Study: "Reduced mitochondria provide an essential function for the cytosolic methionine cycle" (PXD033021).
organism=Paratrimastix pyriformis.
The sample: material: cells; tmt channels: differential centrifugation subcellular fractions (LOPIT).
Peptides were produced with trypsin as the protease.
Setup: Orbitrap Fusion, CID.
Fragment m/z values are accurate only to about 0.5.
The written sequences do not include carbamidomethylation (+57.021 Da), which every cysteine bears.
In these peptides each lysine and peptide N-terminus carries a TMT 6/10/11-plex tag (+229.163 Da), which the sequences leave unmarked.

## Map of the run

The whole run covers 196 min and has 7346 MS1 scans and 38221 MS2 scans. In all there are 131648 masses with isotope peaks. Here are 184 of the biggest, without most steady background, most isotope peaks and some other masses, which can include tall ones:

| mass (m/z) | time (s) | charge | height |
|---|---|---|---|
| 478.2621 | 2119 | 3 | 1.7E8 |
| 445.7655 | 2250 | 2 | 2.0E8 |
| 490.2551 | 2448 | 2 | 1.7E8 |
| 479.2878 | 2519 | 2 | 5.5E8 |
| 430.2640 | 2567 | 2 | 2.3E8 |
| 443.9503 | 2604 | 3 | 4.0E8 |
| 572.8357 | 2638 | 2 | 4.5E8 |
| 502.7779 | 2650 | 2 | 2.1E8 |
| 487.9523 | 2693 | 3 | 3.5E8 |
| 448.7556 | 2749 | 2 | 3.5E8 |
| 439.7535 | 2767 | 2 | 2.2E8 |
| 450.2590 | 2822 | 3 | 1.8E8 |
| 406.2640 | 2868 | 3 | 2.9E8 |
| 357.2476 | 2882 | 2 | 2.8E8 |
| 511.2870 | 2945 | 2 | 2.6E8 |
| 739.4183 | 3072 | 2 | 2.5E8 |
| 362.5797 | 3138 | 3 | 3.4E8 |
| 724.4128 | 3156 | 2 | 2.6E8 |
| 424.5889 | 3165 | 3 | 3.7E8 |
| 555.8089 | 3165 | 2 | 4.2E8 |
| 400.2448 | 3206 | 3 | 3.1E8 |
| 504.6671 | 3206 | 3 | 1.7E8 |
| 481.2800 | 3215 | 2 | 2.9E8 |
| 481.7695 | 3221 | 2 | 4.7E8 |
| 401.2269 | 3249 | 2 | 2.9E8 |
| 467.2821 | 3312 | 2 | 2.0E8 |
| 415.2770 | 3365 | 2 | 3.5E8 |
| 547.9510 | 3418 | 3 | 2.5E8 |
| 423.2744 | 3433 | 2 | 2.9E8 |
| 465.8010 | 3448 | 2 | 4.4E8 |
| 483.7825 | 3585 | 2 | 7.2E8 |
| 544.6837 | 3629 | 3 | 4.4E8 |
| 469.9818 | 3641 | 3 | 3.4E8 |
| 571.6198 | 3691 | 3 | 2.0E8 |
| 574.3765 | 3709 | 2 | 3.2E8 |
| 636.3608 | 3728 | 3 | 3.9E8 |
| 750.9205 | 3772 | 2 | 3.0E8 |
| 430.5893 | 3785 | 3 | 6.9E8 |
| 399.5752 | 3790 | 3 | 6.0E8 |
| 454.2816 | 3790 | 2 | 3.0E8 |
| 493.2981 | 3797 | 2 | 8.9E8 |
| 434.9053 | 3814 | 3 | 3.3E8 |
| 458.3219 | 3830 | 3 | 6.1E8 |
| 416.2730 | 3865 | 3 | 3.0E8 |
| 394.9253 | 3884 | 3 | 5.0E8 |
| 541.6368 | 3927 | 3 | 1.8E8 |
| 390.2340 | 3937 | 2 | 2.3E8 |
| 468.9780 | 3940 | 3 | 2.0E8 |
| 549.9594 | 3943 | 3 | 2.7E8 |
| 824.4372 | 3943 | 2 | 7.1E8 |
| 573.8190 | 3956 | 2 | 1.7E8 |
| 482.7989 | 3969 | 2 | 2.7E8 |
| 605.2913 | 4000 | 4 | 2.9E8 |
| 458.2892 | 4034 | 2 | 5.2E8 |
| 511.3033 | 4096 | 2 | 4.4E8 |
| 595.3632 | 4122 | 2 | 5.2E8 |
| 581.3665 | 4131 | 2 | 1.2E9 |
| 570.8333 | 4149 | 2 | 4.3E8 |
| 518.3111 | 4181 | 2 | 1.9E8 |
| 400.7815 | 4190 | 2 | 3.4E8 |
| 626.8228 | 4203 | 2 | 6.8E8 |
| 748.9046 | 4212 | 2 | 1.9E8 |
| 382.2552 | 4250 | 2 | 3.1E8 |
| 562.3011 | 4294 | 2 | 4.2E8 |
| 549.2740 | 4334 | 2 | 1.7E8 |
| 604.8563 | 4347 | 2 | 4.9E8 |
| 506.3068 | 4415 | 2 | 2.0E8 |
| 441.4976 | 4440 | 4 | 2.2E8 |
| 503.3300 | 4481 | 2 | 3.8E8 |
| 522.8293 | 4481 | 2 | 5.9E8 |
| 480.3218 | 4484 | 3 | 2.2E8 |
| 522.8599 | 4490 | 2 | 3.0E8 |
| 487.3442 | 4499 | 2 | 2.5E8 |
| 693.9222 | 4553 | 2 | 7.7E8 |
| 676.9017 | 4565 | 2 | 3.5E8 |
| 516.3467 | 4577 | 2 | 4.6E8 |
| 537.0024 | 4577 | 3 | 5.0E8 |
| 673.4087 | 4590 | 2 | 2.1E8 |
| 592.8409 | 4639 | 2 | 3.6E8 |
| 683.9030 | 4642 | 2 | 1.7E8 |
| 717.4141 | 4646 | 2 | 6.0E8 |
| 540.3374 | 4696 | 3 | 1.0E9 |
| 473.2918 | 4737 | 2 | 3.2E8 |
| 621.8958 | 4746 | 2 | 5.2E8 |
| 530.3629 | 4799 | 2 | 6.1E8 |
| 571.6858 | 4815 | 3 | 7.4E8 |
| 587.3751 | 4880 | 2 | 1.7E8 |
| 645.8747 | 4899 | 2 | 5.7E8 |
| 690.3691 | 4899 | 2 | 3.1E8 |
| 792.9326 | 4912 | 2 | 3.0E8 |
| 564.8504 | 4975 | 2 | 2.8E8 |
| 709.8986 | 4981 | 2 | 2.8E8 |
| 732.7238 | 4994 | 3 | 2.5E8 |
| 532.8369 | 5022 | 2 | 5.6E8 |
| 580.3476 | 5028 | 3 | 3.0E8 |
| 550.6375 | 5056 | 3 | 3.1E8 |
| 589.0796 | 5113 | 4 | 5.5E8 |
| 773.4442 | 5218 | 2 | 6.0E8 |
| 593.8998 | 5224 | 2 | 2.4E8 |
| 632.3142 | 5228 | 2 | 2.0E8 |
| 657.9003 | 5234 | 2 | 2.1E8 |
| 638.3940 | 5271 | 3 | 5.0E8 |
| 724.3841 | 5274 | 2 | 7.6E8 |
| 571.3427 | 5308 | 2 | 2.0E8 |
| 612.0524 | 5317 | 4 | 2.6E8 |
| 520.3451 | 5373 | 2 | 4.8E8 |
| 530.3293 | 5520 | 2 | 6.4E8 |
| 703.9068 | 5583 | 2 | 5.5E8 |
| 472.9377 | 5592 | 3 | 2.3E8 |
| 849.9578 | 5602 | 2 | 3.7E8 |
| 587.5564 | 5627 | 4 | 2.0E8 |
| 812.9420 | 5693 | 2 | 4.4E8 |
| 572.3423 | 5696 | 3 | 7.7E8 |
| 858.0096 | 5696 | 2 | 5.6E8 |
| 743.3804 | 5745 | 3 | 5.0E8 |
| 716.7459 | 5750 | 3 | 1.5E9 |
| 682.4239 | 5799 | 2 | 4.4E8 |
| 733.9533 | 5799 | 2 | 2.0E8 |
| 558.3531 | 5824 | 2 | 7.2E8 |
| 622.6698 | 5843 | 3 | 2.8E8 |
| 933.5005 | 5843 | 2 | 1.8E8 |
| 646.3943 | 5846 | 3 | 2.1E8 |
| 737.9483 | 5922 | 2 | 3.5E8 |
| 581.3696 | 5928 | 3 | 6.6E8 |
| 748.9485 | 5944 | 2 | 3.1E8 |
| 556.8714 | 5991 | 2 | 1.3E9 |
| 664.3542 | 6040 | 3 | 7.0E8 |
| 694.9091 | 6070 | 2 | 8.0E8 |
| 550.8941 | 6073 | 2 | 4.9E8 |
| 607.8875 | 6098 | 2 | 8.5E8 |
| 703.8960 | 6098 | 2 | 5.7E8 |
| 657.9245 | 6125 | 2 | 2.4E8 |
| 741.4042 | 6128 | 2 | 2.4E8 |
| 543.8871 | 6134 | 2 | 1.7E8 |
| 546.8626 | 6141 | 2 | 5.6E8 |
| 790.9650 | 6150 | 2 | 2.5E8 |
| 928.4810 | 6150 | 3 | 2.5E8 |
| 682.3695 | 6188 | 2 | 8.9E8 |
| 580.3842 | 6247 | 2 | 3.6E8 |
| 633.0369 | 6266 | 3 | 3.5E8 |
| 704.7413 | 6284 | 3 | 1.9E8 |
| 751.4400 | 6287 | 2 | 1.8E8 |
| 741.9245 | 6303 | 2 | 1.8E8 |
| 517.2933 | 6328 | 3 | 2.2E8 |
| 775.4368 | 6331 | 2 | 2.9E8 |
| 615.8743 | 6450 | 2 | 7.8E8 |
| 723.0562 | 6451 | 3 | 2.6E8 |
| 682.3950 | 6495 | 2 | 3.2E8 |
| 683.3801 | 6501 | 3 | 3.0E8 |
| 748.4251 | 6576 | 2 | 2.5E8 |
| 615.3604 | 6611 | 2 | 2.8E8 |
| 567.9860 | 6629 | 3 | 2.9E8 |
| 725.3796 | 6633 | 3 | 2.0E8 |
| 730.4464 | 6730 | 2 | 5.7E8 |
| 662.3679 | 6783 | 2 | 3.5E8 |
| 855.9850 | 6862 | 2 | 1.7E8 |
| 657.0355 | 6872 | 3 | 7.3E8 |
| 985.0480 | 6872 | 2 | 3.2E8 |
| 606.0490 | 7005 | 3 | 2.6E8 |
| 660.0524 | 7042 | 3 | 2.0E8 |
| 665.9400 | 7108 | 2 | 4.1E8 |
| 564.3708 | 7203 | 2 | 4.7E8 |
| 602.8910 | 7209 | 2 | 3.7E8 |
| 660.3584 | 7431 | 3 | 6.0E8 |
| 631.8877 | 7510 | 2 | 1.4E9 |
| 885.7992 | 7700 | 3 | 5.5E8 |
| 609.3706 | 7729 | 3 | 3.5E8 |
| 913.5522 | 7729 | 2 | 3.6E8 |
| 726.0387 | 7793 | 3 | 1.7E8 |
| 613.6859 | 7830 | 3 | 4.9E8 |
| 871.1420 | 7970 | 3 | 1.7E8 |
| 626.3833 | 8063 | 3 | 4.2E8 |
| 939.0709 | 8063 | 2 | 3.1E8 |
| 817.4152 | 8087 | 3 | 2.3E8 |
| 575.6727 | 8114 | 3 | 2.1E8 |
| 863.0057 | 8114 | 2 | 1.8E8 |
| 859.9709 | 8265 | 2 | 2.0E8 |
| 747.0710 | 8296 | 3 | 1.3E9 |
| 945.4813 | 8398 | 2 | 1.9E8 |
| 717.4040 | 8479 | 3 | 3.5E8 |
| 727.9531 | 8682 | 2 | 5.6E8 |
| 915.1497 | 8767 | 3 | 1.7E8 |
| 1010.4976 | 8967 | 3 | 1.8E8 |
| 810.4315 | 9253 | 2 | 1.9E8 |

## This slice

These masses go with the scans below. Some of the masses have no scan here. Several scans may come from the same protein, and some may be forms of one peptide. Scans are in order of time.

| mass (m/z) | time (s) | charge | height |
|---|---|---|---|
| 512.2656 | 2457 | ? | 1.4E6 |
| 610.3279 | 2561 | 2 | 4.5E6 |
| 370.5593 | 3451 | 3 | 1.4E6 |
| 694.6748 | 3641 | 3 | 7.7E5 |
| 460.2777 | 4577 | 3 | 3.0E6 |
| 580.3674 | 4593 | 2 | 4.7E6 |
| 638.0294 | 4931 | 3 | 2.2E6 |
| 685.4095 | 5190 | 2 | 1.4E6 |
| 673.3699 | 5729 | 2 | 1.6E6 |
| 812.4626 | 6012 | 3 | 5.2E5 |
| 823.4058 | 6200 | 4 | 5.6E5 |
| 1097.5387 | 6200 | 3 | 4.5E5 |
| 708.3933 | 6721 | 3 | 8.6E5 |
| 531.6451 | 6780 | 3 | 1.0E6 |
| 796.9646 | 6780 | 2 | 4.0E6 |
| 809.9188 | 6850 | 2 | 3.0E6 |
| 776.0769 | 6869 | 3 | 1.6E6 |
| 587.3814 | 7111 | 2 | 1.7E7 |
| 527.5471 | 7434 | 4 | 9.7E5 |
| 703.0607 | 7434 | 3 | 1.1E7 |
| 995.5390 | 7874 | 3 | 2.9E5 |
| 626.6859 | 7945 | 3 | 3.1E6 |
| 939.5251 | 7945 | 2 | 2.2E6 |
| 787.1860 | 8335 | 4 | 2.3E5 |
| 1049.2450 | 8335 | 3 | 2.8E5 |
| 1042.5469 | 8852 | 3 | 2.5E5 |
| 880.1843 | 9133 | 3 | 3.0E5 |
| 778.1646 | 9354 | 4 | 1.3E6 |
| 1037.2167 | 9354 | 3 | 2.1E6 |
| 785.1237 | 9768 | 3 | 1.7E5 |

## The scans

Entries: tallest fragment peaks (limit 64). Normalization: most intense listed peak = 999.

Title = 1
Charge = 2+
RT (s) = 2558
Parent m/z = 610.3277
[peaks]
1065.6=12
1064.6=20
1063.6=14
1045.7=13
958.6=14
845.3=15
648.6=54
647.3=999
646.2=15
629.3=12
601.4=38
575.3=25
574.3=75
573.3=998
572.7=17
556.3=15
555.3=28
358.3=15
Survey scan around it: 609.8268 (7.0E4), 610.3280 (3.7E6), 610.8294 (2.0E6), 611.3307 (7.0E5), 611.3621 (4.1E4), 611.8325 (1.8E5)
Likeliest peptide: GASSDPTLSR (confidence 99%)
Protein: GTP cyclohydrolase (PAPYR_2625, A0ABQ8UTU7)
Labelled peaks:
* 573.3 = y5
* 647.3 = b5
* 958.6 = b8
* 555.3 = y5-H2O
* 629.3 = b5-H2O
* 601.4 = parent-H2O(2+)
* 574.3 = y5 iso1

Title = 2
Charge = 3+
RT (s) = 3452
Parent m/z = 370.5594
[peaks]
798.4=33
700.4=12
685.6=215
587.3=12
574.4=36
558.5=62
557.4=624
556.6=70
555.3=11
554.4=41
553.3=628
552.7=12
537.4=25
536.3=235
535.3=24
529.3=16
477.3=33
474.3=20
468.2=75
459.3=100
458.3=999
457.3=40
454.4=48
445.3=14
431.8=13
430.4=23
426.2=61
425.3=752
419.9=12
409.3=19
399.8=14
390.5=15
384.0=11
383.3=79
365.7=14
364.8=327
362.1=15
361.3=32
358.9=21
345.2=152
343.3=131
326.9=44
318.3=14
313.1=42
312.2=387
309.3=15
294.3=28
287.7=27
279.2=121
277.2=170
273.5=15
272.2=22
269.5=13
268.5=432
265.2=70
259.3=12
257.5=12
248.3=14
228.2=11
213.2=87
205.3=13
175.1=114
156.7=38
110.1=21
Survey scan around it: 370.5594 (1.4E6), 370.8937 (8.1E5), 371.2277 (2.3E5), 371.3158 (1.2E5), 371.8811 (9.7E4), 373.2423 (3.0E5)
Likeliest peptide: DLVQLHR (confidence 99%)
Protein: Uncharacterized protein (PAPYR_1757, A0ABQ8UWB6)
Labelled peaks:
* 175.1 = y1
* 312.2 = y2
* 156.7 = y2(2+)
* 425.3 = y3
* 213.2 = y3(2+)
* 553.3 = y4
* 277.2 = y4(2+)
* 326.9 = y5(2+)
* 383.3 = y6(2+)
* 345.2 = b1
* 458.3 = b2
* 557.4 = b3
* 279.2 = b3(2+)
* 685.6 = b4
* 343.3 = b4(2+)
* 798.4 = b5
* 468.2 = b6(2+)
* 536.3 = y4-NH3
* 430.4 = a2
* 364.8 = parent-H2O(3+)
* 110.1 = imm(H)
* 426.2 = y3 iso1
* 459.3 = b2 iso1
* 537.4 = y4-NH3 iso1
* 554.4 = y4 iso1
* 558.5 = b3 iso1

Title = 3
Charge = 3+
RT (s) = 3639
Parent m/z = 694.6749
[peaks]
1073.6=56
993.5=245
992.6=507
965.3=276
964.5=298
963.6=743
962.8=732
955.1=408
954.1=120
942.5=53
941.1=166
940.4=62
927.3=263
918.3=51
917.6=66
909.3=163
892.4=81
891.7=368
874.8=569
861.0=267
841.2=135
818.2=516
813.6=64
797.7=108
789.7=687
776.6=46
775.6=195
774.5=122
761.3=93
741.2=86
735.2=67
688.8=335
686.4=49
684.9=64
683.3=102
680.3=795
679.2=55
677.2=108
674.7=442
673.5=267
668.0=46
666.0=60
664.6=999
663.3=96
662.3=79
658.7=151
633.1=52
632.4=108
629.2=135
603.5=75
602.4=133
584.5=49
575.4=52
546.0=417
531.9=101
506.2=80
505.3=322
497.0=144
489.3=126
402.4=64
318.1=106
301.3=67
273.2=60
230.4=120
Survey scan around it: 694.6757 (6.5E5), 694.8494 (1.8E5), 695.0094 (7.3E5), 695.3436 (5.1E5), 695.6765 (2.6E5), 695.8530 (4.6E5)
Likeliest peptide: ATSIATCRPCTEGICR (confidence 99%)
Protein: Tyrosine-protein kinase ephrin type A/B receptor-like domain-containing protein (PAPYR_8489, A0ABQ8UAH8)
Labelled peaks:
* 505.3 = y4
* 735.2 = y6
* 992.6 = y8
* 497.0 = y8(2+)
* 741.2 = y12(2+)
* 797.7 = y13(2+)
* 841.2 = y14(2+)
* 891.7 = y15(2+)
* 301.3 = b1
* 402.4 = b2
* 489.3 = b3
* 602.4 = b4
* 673.5 = b5
* 774.5 = b6
* 546.0 = b8(2+)
* 674.7 = b10(2+)
* 789.7 = b12(2+)
* 818.2 = b13(2+)
* 874.8 = b14(2+)
* 584.5 = b4-H2O
* 1073.6 = b8-NH3
* 273.2 = a1
* 318.1 = y2-NH3 or y5(2+)
* 688.8 = parent-H2O(3+)
* 506.2 = y4 iso1
* 993.5 = y8 iso1

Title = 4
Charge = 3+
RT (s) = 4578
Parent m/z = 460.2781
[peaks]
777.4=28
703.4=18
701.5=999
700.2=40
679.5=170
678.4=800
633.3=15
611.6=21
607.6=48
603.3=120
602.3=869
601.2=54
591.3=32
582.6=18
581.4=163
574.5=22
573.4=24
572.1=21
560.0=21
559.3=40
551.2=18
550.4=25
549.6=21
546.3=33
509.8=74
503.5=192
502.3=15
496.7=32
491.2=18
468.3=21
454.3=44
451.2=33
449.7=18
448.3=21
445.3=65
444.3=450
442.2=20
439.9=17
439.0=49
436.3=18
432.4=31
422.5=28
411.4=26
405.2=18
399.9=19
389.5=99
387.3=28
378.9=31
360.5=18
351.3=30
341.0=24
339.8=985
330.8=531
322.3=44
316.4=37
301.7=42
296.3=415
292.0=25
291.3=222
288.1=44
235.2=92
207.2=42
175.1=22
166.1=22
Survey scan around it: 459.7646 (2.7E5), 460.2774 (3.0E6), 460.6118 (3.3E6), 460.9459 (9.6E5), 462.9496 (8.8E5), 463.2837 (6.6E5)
Likeliest peptide: AMAVVPHGVLR (confidence 99%)
Protein: Aminoacyl-histidine dipeptidase (PAPYR_5756, A0ABQ8UM35)
Labelled peaks:
* 175.1 = y1
* 387.3 = y3
* 444.3 = y4
* 581.4 = y5
* 291.3 = y5(2+)
* 678.4 = y6
* 339.8 = y6(2+)
* 777.4 = y7
* 389.5 = y7(2+)
* 439.0 = y8(2+)
* 432.4 = b2
* 503.5 = b3
* 602.3 = b4
* 701.5 = b5
* 468.3 = b7(2+)
* 546.3 = b9(2+)
* 445.3 = y4 iso1
* 582.6 = y5 iso1
* 603.3 = b4 iso1
* 679.5 = y6 iso1

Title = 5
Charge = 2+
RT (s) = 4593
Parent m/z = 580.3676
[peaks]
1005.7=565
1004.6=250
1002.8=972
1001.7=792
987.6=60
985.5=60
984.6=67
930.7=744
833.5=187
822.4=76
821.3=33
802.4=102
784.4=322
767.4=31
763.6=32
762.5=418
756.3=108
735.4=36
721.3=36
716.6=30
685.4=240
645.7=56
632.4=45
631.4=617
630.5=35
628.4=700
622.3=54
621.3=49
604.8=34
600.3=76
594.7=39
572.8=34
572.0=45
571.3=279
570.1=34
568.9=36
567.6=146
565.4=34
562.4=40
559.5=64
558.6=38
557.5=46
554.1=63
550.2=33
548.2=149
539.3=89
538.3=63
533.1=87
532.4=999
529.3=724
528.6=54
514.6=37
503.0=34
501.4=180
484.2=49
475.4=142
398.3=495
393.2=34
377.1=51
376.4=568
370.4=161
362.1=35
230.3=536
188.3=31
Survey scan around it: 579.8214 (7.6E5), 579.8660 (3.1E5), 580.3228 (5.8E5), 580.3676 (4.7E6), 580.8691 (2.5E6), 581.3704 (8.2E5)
Likeliest peptide: PAMVGVK (confidence 99%)
Protein: Uncharacterized protein (PAPYR_289, A0ABQ8UVY1)
Labelled peaks:
* 376.4 = y1
* 475.4 = y2
* 532.4 = y3
* 631.4 = y4
* 762.5 = y5
* 833.5 = y6
* 398.3 = b2
* 529.3 = b3
* 628.4 = b4
* 685.4 = b5
* 784.4 = b6
* 370.4 = a2
* 501.4 = a3
* 571.3 = parent-H2O(2+)
* 632.4 = y4 iso1
* 763.6 = y5 iso1

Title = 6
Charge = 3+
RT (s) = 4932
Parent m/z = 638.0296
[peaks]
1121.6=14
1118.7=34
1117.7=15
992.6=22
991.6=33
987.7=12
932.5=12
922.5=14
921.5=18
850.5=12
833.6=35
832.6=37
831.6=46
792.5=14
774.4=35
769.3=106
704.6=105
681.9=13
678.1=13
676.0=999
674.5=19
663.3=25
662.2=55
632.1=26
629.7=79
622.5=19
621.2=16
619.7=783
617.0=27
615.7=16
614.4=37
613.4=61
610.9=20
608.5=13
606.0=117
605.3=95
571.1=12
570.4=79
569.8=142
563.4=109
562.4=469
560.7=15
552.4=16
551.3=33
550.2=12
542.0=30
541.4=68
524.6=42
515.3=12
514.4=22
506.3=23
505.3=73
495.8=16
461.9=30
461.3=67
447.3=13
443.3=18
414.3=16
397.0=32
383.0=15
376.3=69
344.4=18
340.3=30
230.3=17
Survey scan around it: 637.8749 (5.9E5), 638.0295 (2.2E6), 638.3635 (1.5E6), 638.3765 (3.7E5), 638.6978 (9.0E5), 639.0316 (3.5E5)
Likeliest peptide: AIHAGLECGVIGEK (confidence 99%)
Protein: Aminoacyl-histidine dipeptidase (PAPYR_5756, A0ABQ8UM35)
Labelled peaks:
* 376.3 = y1
* 505.3 = y2
* 562.4 = y3
* 831.6 = y6
* 991.6 = y7
* 551.3 = b3
* 340.3 = b5(2+)
* 397.0 = b6(2+)
* 461.3 = b7(2+)
* 541.4 = b8(2+)
* 569.8 = b9(2+)
* 619.7 = b10(2+)
* 676.0 = b11(2+)
* 704.6 = b12(2+)
* 769.3 = b13(2+)
* 506.3 = y2 iso1
* 563.4 = y3 iso1
* 992.6 = y7 iso1

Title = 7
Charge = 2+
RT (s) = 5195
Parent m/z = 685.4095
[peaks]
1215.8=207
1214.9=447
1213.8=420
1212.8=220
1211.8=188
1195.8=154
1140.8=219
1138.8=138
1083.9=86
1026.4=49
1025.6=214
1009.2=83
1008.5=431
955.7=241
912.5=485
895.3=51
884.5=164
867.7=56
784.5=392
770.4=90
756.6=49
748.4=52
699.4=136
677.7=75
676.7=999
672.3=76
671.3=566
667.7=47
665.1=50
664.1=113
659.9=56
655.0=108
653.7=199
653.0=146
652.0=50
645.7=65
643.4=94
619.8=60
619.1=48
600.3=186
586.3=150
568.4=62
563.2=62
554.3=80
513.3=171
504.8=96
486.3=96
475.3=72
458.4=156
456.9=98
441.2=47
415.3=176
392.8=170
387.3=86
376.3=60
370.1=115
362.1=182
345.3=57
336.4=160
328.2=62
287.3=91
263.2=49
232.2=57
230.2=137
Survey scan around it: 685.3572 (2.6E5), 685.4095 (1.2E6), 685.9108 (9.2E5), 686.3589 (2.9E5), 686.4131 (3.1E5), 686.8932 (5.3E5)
Likeliest peptide: GQANAIQLLGR (confidence 99%)
Protein: Aminoacyl-histidine dipeptidase (PAPYR_5756, A0ABQ8UM35)
Labelled peaks:
* 232.2 = y2
* 345.3 = y3
* 586.3 = y5
* 699.4 = y6
* 770.4 = y7
* 884.5 = y8
* 955.7 = y9
* 1083.9 = y10
* 287.3 = b1
* 415.3 = b2
* 486.3 = b3
* 600.3 = b4
* 671.3 = b5
* 784.5 = b6
* 912.5 = b7
* 1025.6 = b8
* 1138.8 = b9
* 1195.8 = b10
* 328.2 = y3-NH3
* 441.2 = y4-NH3
* 568.4 = y5-H2O
* 1008.5 = b8-NH3
* 387.3 = a2
* 643.4 = a5
* 756.6 = a6
* 458.4 = y4 or a3
* 676.7 = parent-H2O(2+)
* 672.3 = b5 iso1
* 1026.4 = b8 iso1

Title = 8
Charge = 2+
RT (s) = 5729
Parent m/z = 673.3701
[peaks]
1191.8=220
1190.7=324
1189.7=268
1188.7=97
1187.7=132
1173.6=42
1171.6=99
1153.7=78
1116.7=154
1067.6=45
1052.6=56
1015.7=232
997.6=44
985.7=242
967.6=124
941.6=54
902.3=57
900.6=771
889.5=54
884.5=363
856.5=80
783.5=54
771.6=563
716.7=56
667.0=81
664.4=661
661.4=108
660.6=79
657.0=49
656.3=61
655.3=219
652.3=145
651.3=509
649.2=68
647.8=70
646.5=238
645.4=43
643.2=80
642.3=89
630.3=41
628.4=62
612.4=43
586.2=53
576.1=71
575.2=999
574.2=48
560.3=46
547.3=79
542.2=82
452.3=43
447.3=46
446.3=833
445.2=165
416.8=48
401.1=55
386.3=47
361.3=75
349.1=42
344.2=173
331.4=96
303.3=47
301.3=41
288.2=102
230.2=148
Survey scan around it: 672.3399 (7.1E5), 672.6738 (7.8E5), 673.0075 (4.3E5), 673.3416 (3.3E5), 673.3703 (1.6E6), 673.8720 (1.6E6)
Likeliest peptide: TDEVPITWR (confidence 99%)
Protein: N(6)-L-threonylcarbamoyladenine synthase (PAPYR_706, A0ABQ8UVU7)
Labelled peaks:
* 361.3 = y2
* 288.2 = y4(2+)
* 771.6 = y6
* 900.6 = y7
* 1015.7 = y8
* 331.4 = b1
* 446.3 = b2
* 884.5 = b6
* 985.7 = b7
* 1171.6 = b8
* 344.2 = y2-NH3
* 445.2 = y3-NH3
* 655.3 = y5-NH3
* 997.6 = y8-H2O
* 967.6 = b7-H2O
* 1153.7 = b8-H2O
* 303.3 = a1
* 547.3 = a3
* 646.5 = a4
* 856.5 = a6
* 575.2 = y4 or b3
* 664.4 = parent-H2O(2+)
* 447.3 = b2 iso1

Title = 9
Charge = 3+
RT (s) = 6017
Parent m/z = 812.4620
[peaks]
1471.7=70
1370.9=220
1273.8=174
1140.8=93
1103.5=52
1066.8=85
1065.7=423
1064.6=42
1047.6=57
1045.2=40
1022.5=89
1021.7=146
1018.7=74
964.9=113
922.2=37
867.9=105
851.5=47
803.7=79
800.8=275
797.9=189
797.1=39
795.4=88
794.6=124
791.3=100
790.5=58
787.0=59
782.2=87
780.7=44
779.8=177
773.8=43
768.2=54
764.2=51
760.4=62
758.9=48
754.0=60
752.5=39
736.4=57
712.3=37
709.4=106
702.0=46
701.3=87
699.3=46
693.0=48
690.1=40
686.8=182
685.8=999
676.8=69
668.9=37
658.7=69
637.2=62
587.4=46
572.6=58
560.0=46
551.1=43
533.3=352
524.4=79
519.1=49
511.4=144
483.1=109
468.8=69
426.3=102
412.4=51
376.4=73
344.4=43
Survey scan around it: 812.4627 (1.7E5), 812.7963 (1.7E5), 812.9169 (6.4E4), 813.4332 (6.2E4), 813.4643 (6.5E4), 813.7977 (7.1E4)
Likeliest peptide: KTYITPPGTGFLPQETAR (confidence 99%)
Protein: N(6)-L-threonylcarbamoyladenine synthase (PAPYR_706, A0ABQ8UVU7)
Labelled peaks:
* 1018.7 = y9
* 1273.8 = y12
* 1370.9 = y13
* 685.8 = y13(2+)
* 1471.7 = y14
* 851.5 = b3
* 426.3 = b3(2+)
* 964.9 = b4
* 483.1 = b4(2+)
* 1065.7 = b5
* 533.3 = b5(2+)
* 709.4 = b9(2+)
* 867.9 = b12(2+)
* 1045.2 = b15(2+)
* 701.3 = y6 or b9-NH3(2+)
* 1066.8 = b5 iso1

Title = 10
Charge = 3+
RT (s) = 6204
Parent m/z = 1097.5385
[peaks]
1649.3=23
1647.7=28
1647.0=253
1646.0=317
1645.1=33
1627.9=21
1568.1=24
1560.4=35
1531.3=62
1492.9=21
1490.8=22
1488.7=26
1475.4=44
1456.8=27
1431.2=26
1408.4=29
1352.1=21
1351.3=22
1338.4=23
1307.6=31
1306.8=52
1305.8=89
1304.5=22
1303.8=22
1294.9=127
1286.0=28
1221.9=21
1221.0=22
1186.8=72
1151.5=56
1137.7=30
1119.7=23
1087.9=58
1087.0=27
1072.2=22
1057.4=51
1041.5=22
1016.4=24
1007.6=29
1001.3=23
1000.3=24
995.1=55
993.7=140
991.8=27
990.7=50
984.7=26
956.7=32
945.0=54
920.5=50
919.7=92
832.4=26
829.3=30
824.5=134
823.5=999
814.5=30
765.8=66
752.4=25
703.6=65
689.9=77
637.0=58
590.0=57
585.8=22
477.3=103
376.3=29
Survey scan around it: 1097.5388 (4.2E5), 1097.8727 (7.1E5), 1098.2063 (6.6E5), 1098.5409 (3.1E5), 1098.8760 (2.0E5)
Likeliest peptide: LSMERPAEEEEDGPGEGEEASELITK (confidence 98%)
Protein: HutD (PAPYR_3447, A0ABQ8UST3)
Labelled peaks:
* 376.3 = y1
* 477.3 = y2
* 703.6 = y4
* 919.7 = y6
* 990.7 = y7
* 1119.7 = y8
* 1305.8 = y10
* 1646.0 = y14
* 1431.2 = y24(2+)
* 637.0 = b9(2+)
* 993.7 = b16(2+)
* 1186.8 = b20(2+)
* 1294.9 = b22(2+)
* 1351.3 = b23(2+)
* 823.5 = y14(2+) or b12(2+)
* 920.5 = y6 iso1
* 991.8 = y7 iso1
* 1306.8 = y10 iso1
* 1647.0 = y14 iso1

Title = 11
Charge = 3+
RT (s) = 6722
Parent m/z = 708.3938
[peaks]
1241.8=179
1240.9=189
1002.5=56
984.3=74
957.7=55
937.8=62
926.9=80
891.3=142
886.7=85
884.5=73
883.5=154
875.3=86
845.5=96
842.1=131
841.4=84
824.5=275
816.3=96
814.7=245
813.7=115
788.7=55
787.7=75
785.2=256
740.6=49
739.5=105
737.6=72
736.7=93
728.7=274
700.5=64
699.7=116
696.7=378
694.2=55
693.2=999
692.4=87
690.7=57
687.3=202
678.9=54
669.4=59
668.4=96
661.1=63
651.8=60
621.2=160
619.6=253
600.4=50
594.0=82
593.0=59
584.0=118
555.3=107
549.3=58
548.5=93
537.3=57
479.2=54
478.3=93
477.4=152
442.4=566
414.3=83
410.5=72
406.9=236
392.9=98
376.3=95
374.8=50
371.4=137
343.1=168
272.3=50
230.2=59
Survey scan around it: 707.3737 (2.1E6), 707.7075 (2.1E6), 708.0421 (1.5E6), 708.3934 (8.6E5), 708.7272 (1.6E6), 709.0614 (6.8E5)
Likeliest peptide: VAHM(ox)GAAPDAAFALLVAPR (confidence 99%)
Protein: Aminoacyl-histidine dipeptidase (PAPYR_5756, A0ABQ8UM35)
Labelled peaks:
* 272.3 = y2
* 343.1 = y3
* 442.4 = y4
* 555.3 = y5
* 668.4 = y6
* 739.5 = y7
* 886.7 = y8
* 957.7 = y9
* 1240.9 = y12
* 621.2 = y12(2+)
* 692.4 = y14(2+)
* 371.4 = b5(2+)
* 406.9 = b6(2+)
* 883.5 = b7
* 548.5 = b9(2+)
* 584.0 = b10(2+)
* 619.6 = b11(2+)
* 693.2 = b12(2+)
* 728.7 = b13(2+)
* 841.4 = b15(2+)
* 891.3 = b16(2+)
* 926.9 = b17(2+)
* 785.2 = b14(2+) or y16-H2O(2+)
* 740.6 = y7 iso1
* 884.5 = b7 iso1
* 1241.8 = y12 iso1

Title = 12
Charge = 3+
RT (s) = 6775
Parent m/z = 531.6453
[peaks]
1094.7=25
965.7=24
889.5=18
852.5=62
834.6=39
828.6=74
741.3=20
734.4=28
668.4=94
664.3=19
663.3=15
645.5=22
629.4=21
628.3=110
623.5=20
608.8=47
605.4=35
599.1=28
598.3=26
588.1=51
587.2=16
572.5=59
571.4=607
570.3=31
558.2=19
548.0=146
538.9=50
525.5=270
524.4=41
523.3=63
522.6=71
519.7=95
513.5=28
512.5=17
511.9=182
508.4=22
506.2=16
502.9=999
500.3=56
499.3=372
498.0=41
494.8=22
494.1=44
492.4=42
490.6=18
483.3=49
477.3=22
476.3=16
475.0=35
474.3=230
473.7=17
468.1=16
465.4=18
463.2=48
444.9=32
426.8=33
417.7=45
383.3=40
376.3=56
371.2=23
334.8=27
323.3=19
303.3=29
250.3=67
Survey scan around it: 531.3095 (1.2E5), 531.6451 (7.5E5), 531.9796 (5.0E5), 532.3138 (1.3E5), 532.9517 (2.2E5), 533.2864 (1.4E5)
Likeliest peptide: LLDPPSLEPVQR (confidence 99%)
Protein: Uncharacterized protein (PAPYR_289, A0ABQ8UVY1)
Labelled peaks:
* 303.3 = y2
* 499.3 = y4
* 628.3 = y5
* 371.2 = y6(2+)
* 828.6 = y7
* 463.2 = y8(2+)
* 511.9 = y9(2+)
* 571.4 = b3
* 668.4 = b4
* 852.5 = b6
* 426.8 = b6(2+)
* 965.7 = b7
* 483.3 = b7(2+)
* 1094.7 = b8
* 548.0 = b8(2+)
* 502.9 = y9-H2O(2+)
* 474.3 = b7-H2O(2+)
* 538.9 = b8-H2O(2+)
* 525.5 = parent-H2O(3+)
* 500.3 = y4 iso1
* 572.5 = b3 iso1
* 629.4 = y5 iso1

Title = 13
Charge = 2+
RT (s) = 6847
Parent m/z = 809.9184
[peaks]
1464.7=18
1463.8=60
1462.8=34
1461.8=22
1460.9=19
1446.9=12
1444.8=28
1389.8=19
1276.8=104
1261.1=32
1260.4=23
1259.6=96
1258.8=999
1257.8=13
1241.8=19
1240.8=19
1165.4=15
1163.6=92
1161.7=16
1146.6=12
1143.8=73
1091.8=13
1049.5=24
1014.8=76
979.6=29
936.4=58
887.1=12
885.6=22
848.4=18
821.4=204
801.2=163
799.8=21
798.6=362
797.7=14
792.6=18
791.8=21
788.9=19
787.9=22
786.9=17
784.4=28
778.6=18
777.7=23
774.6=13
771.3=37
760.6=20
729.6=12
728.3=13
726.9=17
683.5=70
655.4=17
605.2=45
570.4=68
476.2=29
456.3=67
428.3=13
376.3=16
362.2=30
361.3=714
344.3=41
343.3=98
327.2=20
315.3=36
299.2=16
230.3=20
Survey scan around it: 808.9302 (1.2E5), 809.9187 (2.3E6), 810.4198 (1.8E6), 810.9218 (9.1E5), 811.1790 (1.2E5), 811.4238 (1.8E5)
Likeliest peptide: LINIDSEEDWR (confidence 99%)
Protein: Aminoacyl-histidine dipeptidase (PAPYR_5756, A0ABQ8UM35)
Labelled peaks:
* 361.3 = y2
* 476.2 = y3
* 605.2 = y4
* 821.4 = y6
* 936.4 = y7
* 1049.5 = y8
* 1163.6 = y9
* 1276.8 = y10
* 343.3 = b1
* 456.3 = b2
* 570.4 = b3
* 683.5 = b4
* 798.6 = b5
* 885.6 = b6
* 1014.8 = b7
* 1143.8 = b8
* 1258.8 = b9
* 1444.8 = b10
* 315.3 = a1
* 801.2 = parent-H2O(2+)
* 362.2 = y2 iso1
* 1259.6 = b9 iso1

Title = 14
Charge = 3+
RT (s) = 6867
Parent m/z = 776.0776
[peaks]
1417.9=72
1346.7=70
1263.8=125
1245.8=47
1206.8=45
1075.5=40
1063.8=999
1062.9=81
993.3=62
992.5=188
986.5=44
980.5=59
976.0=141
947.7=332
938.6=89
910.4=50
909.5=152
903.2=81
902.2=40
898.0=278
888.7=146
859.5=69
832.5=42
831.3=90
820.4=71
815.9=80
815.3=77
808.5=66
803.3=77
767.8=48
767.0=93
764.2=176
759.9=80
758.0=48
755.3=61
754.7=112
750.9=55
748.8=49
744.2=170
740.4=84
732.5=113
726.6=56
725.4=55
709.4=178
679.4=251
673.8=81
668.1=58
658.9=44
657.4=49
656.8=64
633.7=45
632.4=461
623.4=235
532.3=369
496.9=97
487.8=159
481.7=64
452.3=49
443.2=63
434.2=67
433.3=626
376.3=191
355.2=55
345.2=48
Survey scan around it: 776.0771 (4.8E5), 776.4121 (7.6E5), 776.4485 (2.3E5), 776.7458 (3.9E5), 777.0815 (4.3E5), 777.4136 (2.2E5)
Likeliest peptide: TWTTTTAAPWATEM(ox)VGK (confidence 99%)
Protein: Uncharacterized protein (PAPYR_289, A0ABQ8UVY1)
Labelled peaks:
* 376.3 = y1
* 433.3 = y2
* 532.3 = y3
* 679.4 = y4
* 808.5 = y5
* 909.5 = y6
* 980.5 = y7
* 1263.8 = y9
* 632.4 = y9(2+)
* 668.1 = y10(2+)
* 820.4 = b5
* 992.5 = b7
* 496.9 = b7(2+)
* 1346.7 = b10
* 673.8 = b10(2+)
* 709.4 = b11(2+)
* 759.9 = b12(2+)
* 898.0 = b14(2+)
* 947.7 = b15(2+)
* 976.0 = b16(2+)
* 623.4 = y9-H2O(2+)
* 658.9 = y10-H2O(2+)
* 750.9 = b12-H2O(2+)
* 938.6 = b15-H2O(2+)
* 815.9 = b13-H2O(2+) or b13-NH3(2+)
* 434.2 = y2 iso1
* 910.4 = y6 iso1
* 993.3 = b7 iso1

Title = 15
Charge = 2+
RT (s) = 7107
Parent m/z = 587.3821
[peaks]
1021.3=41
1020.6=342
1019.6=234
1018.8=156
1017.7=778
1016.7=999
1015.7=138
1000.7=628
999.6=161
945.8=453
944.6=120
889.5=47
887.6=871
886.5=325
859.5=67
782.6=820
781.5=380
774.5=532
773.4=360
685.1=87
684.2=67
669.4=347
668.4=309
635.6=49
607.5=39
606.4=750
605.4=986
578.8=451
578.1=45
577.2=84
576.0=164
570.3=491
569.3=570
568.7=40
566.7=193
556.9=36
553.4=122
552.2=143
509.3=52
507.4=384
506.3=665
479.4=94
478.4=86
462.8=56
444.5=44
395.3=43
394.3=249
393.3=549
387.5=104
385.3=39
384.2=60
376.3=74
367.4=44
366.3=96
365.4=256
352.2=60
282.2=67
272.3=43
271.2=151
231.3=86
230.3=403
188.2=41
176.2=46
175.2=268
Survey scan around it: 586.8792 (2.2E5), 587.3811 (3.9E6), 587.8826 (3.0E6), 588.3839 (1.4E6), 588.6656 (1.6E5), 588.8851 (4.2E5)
Likeliest peptide: YLVPALLR (confidence 95%)
Protein: Uncharacterized protein (PAPYR_289, A0ABQ8UVY1)
Labelled peaks:
* 175.2 = y1
* 569.3 = y5
* 668.4 = y6
* 781.5 = y7
* 393.3 = b1
* 506.3 = b2
* 605.4 = b3
* 773.4 = b5
* 886.5 = b6
* 999.6 = b7
* 271.2 = y2-NH3
* 384.2 = y3-NH3
* 552.2 = y5-NH3
* 365.4 = a1
* 478.4 = a2
* 577.2 = a3

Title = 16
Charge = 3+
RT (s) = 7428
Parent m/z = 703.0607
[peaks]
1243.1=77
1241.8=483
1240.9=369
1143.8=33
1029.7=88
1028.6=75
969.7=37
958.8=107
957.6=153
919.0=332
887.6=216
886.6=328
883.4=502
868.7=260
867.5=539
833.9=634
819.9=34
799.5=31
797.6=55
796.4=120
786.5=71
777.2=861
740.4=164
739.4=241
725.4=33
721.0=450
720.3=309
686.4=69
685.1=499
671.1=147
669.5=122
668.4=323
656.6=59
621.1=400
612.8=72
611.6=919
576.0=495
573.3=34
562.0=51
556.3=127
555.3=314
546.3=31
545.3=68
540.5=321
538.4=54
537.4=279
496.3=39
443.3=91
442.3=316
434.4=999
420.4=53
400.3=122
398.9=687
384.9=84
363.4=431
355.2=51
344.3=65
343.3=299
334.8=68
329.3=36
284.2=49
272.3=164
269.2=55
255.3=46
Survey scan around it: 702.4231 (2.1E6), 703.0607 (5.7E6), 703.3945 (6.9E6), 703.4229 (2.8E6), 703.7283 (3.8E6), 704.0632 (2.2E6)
Compared with scan 11, the neutral mass is about 16.00 Da lighter. Recurring here: scan 11's y3, y4, y5, y7, y8, y9, y12 and y12(2+). Moved by the same mass, divided by the ion's charge: that scan's b5(2+) to 363.4, b6(2+) to 398.9, b7 to 867.5, b9(2+) to 540.5, b10(2+) to 576.0.
Likeliest peptide: VAHMGAAPDAAFALLVAPR (confidence 99%)
Protein: Aminoacyl-histidine dipeptidase (PAPYR_5756, A0ABQ8UM35)
Labelled peaks:
* 272.3 = y2
* 343.3 = y3
* 442.3 = y4
* 555.3 = y5
* 739.4 = y7
* 886.6 = y8
* 957.6 = y9
* 1028.6 = y10
* 1143.8 = y11
* 1240.9 = y12
* 621.1 = y12(2+)
* 656.6 = y13(2+)
* 329.3 = b1
* 400.3 = b2
* 537.4 = b3
* 725.4 = b5
* 363.4 = b5(2+)
* 796.4 = b6
* 398.9 = b6(2+)
* 867.5 = b7
* 434.4 = b7(2+)
* 540.5 = b9(2+)
* 576.0 = b10(2+)
* 611.6 = b11(2+)
* 685.1 = b12(2+)
* 777.2 = b14(2+)
* 833.9 = b15(2+)
* 883.4 = b16(2+)
* 919.0 = b17(2+)
* 668.4 = y6 or b4
* 720.3 = y15(2+) or b13(2+)
* 443.3 = y4 iso1
* 556.3 = y5 iso1
* 887.6 = y8 iso1

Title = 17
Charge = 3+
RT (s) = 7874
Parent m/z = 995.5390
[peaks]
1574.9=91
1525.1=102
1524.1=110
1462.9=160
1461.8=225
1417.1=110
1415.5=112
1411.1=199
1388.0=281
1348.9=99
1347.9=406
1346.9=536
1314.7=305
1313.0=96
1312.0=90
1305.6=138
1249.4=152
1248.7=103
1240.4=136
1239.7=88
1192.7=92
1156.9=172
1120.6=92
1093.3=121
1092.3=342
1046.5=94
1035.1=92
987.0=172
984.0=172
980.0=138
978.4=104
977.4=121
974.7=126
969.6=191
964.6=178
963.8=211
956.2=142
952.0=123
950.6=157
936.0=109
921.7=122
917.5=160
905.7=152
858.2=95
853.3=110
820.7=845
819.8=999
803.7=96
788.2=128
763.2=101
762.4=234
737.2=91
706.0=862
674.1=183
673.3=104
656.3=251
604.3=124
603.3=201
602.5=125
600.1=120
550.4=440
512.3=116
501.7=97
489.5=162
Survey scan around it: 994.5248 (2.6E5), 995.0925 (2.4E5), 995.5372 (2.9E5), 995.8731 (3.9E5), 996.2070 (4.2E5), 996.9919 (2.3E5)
Likeliest peptide: QPFRPEDVIVLN(deam)GNEEDEALLK (confidence 90%); alternatively QPFRPEDVIVLNGN(deam)EEDEALLK (confidence 5%)
The peaks do not settle the modification site.
Protein: Replication termination factor 2 (PAPYR_3448, A0ABQ8USB0)
Labelled peaks for the first candidate:
* 489.5 = y2
* 917.5 = y6
* 1046.5 = y7
* 1346.9 = y10
* 674.1 = y10(2+)
* 1461.8 = y11
* 1574.9 = y12
* 788.2 = y12(2+)
* 1314.7 = y21(2+)
* 550.4 = b7(2+)
* 600.1 = b8(2+)
* 1312.0 = b9
* 1411.1 = b10
* 706.0 = b10(2+)
* 1524.1 = b11
* 762.4 = b11(2+)
* 819.8 = b12(2+)
* 905.7 = b14(2+)
* 1092.3 = b17(2+)
* 1156.9 = b18(2+)
* 1248.7 = b20(2+)
* 1239.7 = b20-H2O(2+)
* 602.5 = y3 or b3
* 1347.9 = y10 iso1
* 1462.9 = y11 iso1
* 1525.1 = b11 iso1

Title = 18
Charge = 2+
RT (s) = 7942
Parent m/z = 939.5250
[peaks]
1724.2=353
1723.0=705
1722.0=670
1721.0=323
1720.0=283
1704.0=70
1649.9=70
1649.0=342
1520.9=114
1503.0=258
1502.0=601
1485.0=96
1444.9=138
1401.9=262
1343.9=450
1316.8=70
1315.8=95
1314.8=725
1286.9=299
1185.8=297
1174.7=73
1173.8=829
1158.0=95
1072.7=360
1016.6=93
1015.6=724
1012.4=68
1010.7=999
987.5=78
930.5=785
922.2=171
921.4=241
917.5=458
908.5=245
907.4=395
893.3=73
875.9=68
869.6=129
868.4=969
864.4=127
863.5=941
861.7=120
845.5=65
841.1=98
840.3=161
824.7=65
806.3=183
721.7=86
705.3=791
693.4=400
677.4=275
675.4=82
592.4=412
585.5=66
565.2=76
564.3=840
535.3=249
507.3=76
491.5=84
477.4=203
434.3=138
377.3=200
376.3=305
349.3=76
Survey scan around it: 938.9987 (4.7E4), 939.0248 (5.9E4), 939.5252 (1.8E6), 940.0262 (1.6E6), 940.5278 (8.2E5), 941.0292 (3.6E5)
Likeliest peptide: FGTGLYFGLESTK (confidence 99%)
Protein: a variant or close relative of GTP cyclohydrolase (PAPYR_2625, A0ABQ8UTU7)
Labelled peaks:
* 376.3 = y1
* 477.4 = y2
* 564.3 = y3
* 693.4 = y4
* 806.3 = y5
* 863.5 = y6
* 1010.7 = y7
* 1173.8 = y8
* 1286.9 = y9
* 1343.9 = y10
* 1444.9 = y11
* 1502.0 = y12
* 434.3 = b2
* 535.3 = b3
* 592.4 = b4
* 705.3 = b5
* 868.4 = b6
* 1015.6 = b7
* 1072.7 = b8
* 1185.8 = b9
* 1314.8 = b10
* 1401.9 = b11
* 675.4 = y4-H2O
* 845.5 = y6-H2O
* 349.3 = a1
* 507.3 = a3
* 677.4 = a5
* 987.5 = a7
* 1485.0 = b12-H2O or y12-NH3
* 930.5 = parent-H2O(2+)
* 565.2 = y3 iso1
* 864.4 = y6 iso1
* 869.6 = b6 iso1
* 1016.6 = b7 iso1
* 1174.7 = y8 iso1
* 1315.8 = b10 iso1
* 1503.0 = y12 iso1

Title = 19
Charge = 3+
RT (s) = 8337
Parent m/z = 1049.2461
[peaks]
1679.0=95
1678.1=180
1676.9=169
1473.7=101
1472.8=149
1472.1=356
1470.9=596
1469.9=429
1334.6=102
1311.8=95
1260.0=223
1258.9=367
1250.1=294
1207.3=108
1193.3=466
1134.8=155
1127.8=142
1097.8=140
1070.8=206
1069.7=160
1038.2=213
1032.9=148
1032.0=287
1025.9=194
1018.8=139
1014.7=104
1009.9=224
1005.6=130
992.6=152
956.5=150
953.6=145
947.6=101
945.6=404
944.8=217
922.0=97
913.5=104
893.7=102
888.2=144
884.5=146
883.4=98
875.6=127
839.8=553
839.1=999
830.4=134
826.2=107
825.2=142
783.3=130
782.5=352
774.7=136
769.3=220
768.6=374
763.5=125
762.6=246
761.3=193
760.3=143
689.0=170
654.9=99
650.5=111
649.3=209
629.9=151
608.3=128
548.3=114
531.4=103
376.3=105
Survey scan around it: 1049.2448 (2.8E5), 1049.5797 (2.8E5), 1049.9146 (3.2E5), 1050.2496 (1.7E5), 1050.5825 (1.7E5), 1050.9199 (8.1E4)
Likeliest peptide: LSEPINWHNGWLPNPQSALLTTAK (confidence 99%)
Protein: Aminoacyl-histidine dipeptidase (PAPYR_5756, A0ABQ8UM35)
Labelled peaks:
* 376.3 = y1
* 548.3 = y3
* 649.3 = y4
* 762.6 = y5
* 875.6 = y6
* 1258.9 = y10
* 1469.9 = y12
* 913.5 = y15(2+)
* 883.4 = b6
* 1069.7 = b7
* 782.5 = b11(2+)
* 1676.9 = b12
* 839.1 = b12(2+)
* 944.8 = b14(2+)
* 531.4 = a3 or y3-NH3
* 763.5 = y5 iso1
* 1260.0 = y10 iso1
* 1678.1 = b12 iso1

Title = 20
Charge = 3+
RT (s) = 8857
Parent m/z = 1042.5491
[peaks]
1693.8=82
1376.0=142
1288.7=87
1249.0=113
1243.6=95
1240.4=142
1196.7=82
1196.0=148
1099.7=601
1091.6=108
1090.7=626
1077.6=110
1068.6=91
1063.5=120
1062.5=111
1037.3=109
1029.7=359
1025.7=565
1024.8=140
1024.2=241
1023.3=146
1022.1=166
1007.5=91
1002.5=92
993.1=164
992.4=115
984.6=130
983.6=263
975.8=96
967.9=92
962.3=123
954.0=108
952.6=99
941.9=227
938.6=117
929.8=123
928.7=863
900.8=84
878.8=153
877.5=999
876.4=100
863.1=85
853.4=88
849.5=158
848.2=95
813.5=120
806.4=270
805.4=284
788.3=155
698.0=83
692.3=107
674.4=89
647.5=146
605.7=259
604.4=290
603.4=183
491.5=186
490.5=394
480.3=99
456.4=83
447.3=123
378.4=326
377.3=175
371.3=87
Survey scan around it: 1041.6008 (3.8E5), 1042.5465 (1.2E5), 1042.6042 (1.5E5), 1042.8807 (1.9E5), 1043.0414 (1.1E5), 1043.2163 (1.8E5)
Likeliest peptide: LHDPLGM(ox)VCDQLEETLTPLAAEAK (confidence 99%)
Protein: Uncharacterized protein (PAPYR_289, A0ABQ8UVY1)
Labelled peaks:
* 447.3 = y2
* 647.5 = y4
* 928.7 = y7
* 1029.7 = y8
* 480.3 = b2
* 805.4 = b5
* 877.5 = b13(2+)
* 941.9 = b14(2+)
* 1099.7 = b17(2+)
* 1240.4 = b20(2+)
* 1376.0 = b23(2+)
* 674.4 = b4-H2O
* 983.6 = b15-H2O(2+)
* 692.3 = b4 or b10(2+)
* 1090.7 = b8-H2O or b17-H2O(2+)

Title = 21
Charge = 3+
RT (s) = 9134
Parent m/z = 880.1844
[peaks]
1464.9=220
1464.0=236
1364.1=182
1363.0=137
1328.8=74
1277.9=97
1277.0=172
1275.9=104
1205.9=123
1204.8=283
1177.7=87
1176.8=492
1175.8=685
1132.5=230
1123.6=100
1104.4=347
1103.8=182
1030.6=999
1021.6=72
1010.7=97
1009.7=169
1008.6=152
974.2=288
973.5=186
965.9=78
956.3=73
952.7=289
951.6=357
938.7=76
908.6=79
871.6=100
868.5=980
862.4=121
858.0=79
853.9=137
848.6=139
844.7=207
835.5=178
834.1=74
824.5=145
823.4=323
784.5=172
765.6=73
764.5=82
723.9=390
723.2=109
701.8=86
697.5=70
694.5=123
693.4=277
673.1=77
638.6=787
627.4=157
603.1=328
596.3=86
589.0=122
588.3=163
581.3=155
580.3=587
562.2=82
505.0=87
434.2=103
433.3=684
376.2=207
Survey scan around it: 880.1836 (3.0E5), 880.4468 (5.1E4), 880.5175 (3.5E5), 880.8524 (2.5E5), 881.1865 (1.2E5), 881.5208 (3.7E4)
Likeliest peptide: ILGNPVQGPVASTPSGVAALFGK (confidence 99%)
Protein: GTP cyclohydrolase (PAPYR_2625, A0ABQ8UTU7)
Labelled peaks:
* 376.2 = y1
* 433.3 = y2
* 580.3 = y3
* 693.4 = y4
* 764.5 = y5
* 835.5 = y6
* 1175.8 = y10
* 588.3 = y10(2+)
* 844.7 = y16(2+)
* 908.6 = y17(2+)
* 627.4 = b4
* 823.4 = b6
* 951.6 = b7
* 1008.6 = b8
* 1204.8 = b10
* 603.1 = b10(2+)
* 1275.9 = b11
* 638.6 = b11(2+)
* 1030.6 = b20(2+)
* 1103.8 = b21(2+)
* 1132.5 = b22(2+)
* 973.5 = b19(2+) or y8-H2O
* 434.2 = y2 iso1
* 581.3 = y3 iso1
* 694.5 = y4 iso1
* 1176.8 = y10 iso1
* 1205.9 = b10 iso1

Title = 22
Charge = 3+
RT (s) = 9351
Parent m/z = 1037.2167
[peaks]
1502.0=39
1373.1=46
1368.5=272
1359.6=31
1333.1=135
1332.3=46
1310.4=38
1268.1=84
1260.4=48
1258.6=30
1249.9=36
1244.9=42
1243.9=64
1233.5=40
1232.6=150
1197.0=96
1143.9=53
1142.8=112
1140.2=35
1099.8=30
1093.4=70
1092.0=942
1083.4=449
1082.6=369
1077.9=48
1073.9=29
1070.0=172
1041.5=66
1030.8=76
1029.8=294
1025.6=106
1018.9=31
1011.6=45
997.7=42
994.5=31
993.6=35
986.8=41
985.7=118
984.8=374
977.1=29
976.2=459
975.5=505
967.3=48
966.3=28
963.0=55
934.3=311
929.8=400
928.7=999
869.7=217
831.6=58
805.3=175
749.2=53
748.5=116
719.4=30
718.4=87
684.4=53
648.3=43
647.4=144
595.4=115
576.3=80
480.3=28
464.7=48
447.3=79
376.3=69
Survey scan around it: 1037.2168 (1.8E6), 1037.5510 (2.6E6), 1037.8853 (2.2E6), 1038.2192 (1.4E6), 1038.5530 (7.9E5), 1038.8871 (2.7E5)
Relative to scan 20, this peptide measures about 16.00 Da lighter. Shared peaks include scan 20's b2, y2, y4, y7 and y8. Moved by the same mass, divided by the ion's charge: that scan's b13(2+) to 869.7, b14(2+) to 934.3, b17(2+) to 1092.0, b20(2+) to 1232.6.
Likeliest peptide: LHDPLGMVCDQLEETLTPLAAEAK (confidence 99%)
Protein: Uncharacterized protein (PAPYR_289, A0ABQ8UVY1)
Labelled peaks:
* 376.3 = y1
* 447.3 = y2
* 576.3 = y3
* 647.4 = y4
* 718.4 = y5
* 831.6 = y6
* 928.7 = y7
* 1029.8 = y8
* 1142.8 = y9
* 1243.9 = y10
* 1502.0 = y12
* 480.3 = b2
* 595.4 = b3
* 993.6 = b7
* 684.4 = b10(2+)
* 748.5 = b11(2+)
* 805.3 = b12(2+)
* 869.7 = b13(2+)
* 934.3 = b14(2+)
* 984.8 = b15(2+)
* 1092.0 = b17(2+)
* 1140.2 = b18(2+)
* 1197.0 = b19(2+)
* 1232.6 = b20(2+)
* 1268.1 = b21(2+)
* 1332.3 = b22(2+)
* 1011.6 = y8-H2O
* 1082.6 = b17-H2O(2+)
* 975.5 = b7-H2O or b15-H2O(2+)
* 648.3 = y4 iso1
* 719.4 = y5 iso1
* 929.8 = y7 iso1
* 1030.8 = y8 iso1
* 1143.9 = y9 iso1
* 1244.9 = y10 iso1

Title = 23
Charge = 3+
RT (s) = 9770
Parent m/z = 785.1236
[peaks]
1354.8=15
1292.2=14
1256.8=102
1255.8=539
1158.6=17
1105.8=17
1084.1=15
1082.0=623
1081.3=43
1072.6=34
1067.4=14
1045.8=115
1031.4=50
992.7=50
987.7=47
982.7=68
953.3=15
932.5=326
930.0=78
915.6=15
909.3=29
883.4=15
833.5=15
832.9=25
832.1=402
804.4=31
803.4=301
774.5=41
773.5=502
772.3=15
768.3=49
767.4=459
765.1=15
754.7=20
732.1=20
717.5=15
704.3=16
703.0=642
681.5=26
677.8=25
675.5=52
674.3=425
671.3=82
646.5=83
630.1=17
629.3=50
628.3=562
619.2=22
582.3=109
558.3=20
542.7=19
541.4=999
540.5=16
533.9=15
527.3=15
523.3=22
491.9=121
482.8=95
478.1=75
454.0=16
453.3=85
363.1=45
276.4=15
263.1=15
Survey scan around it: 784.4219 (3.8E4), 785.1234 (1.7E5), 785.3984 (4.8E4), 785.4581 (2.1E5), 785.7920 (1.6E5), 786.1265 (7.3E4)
Likeliest peptide: unknown

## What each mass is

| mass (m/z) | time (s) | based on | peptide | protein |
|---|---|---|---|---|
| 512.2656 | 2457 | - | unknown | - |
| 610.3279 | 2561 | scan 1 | GASSDPTLSR | GTP cyclohydrolase (A0ABQ8UTU7) |
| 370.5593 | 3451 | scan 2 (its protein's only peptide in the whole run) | DLVQLHR | Uncharacterized protein (A0ABQ8UWB6) (rests on one peptide) |
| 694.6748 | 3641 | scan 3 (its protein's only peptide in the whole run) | ATSIATCRPCTEGICR | Tyrosine-protein kinase ephrin type A/B receptor-like domain-containing protein (A0ABQ8UAH8) (rests on one peptide) |
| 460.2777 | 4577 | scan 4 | AMAVVPHGVLR | Aminoacyl-histidine dipeptidase (A0ABQ8UM35) |
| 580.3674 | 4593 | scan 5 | PAMVGVK | Uncharacterized protein (A0ABQ8UVY1) |
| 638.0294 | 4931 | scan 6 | AIHAGLECGVIGEK | Aminoacyl-histidine dipeptidase (A0ABQ8UM35) |
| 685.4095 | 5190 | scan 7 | GQANAIQLLGR | Aminoacyl-histidine dipeptidase (A0ABQ8UM35) |
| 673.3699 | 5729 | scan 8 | TDEVPITWR | N(6)-L-threonylcarbamoyladenine synthase (A0ABQ8UVU7) |
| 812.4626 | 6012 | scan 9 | KTYITPPGTGFLPQETAR | N(6)-L-threonylcarbamoyladenine synthase (A0ABQ8UVU7) |
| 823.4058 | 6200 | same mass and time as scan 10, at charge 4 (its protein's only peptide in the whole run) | LSMERPAEEEEDGPGEGEEASELITK | HutD (A0ABQ8UST3) (rests on one peptide) |
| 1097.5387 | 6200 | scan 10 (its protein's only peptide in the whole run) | LSMERPAEEEEDGPGEGEEASELITK | HutD (A0ABQ8UST3) (rests on one peptide) |
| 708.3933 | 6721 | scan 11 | VAHM(ox)GAAPDAAFALLVAPR | Aminoacyl-histidine dipeptidase (A0ABQ8UM35) |
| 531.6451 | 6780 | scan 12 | LLDPPSLEPVQR | Uncharacterized protein (A0ABQ8UVY1) |
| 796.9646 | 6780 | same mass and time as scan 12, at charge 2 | LLDPPSLEPVQR | Uncharacterized protein (A0ABQ8UVY1) |
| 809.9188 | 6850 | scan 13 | LINIDSEEDWR | Aminoacyl-histidine dipeptidase (A0ABQ8UM35) |
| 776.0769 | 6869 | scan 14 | TWTTTTAAPWATEM(ox)VGK | Uncharacterized protein (A0ABQ8UVY1) |
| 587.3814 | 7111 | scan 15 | YLVPALLR | Uncharacterized protein (A0ABQ8UVY1) |
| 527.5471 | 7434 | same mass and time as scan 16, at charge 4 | VAHMGAAPDAAFALLVAPR | Aminoacyl-histidine dipeptidase (A0ABQ8UM35) |
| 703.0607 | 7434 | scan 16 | VAHMGAAPDAAFALLVAPR | Aminoacyl-histidine dipeptidase (A0ABQ8UM35) |
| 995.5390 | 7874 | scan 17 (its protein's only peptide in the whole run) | QPFRPEDVIVLN(deam)GNEEDEALLK (site uncertain) | Replication termination factor 2 (A0ABQ8USB0) (rests on one peptide) |
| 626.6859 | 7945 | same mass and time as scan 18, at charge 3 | FGTGLYFGLESTK | a variant or close relative of GTP cyclohydrolase (A0ABQ8UTU7) |
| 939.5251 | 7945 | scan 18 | FGTGLYFGLESTK | a variant or close relative of GTP cyclohydrolase (A0ABQ8UTU7) |
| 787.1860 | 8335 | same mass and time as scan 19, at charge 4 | LSEPINWHNGWLPNPQSALLTTAK | Aminoacyl-histidine dipeptidase (A0ABQ8UM35) |
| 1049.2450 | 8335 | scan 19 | LSEPINWHNGWLPNPQSALLTTAK | Aminoacyl-histidine dipeptidase (A0ABQ8UM35) |
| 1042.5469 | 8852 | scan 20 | LHDPLGM(ox)VCDQLEETLTPLAAEAK | Uncharacterized protein (A0ABQ8UVY1) |
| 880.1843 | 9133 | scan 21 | ILGNPVQGPVASTPSGVAALFGK | GTP cyclohydrolase (A0ABQ8UTU7) |
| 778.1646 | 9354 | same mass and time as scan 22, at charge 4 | LHDPLGMVCDQLEETLTPLAAEAK | Uncharacterized protein (A0ABQ8UVY1) |
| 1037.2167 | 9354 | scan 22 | LHDPLGMVCDQLEETLTPLAAEAK | Uncharacterized protein (A0ABQ8UVY1) |
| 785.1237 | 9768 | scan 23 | unknown | - |

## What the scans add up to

- Scans 1, 18 and 21: 3 peptides of GTP cyclohydrolase (PAPYR_2625, A0ABQ8UTU7) or of its close relatives.
- Scans 4, 6, 7, 11, 13, 16 and 19: 6 peptides of Aminoacyl-histidine dipeptidase (PAPYR_5756, A0ABQ8UM35). These scans cover residues 192-202, 250-260, 348-366, 396-406, 469-492 and 507-520 of its 563 residues.
- Scans 5, 12, 14, 15, 20 and 22: 5 peptides of Uncharacterized protein (PAPYR_289, A0ABQ8UVY1). These scans cover residues 175-186, 216-222, 309-316, 493-516 and 741-757 of its 796 residues.
- Scans 8 and 9: 2 peptides of N(6)-L-threonylcarbamoyladenine synthase (PAPYR_706, A0ABQ8UVU7). These scans cover residues 52-69 and 348-356 of its 365 residues.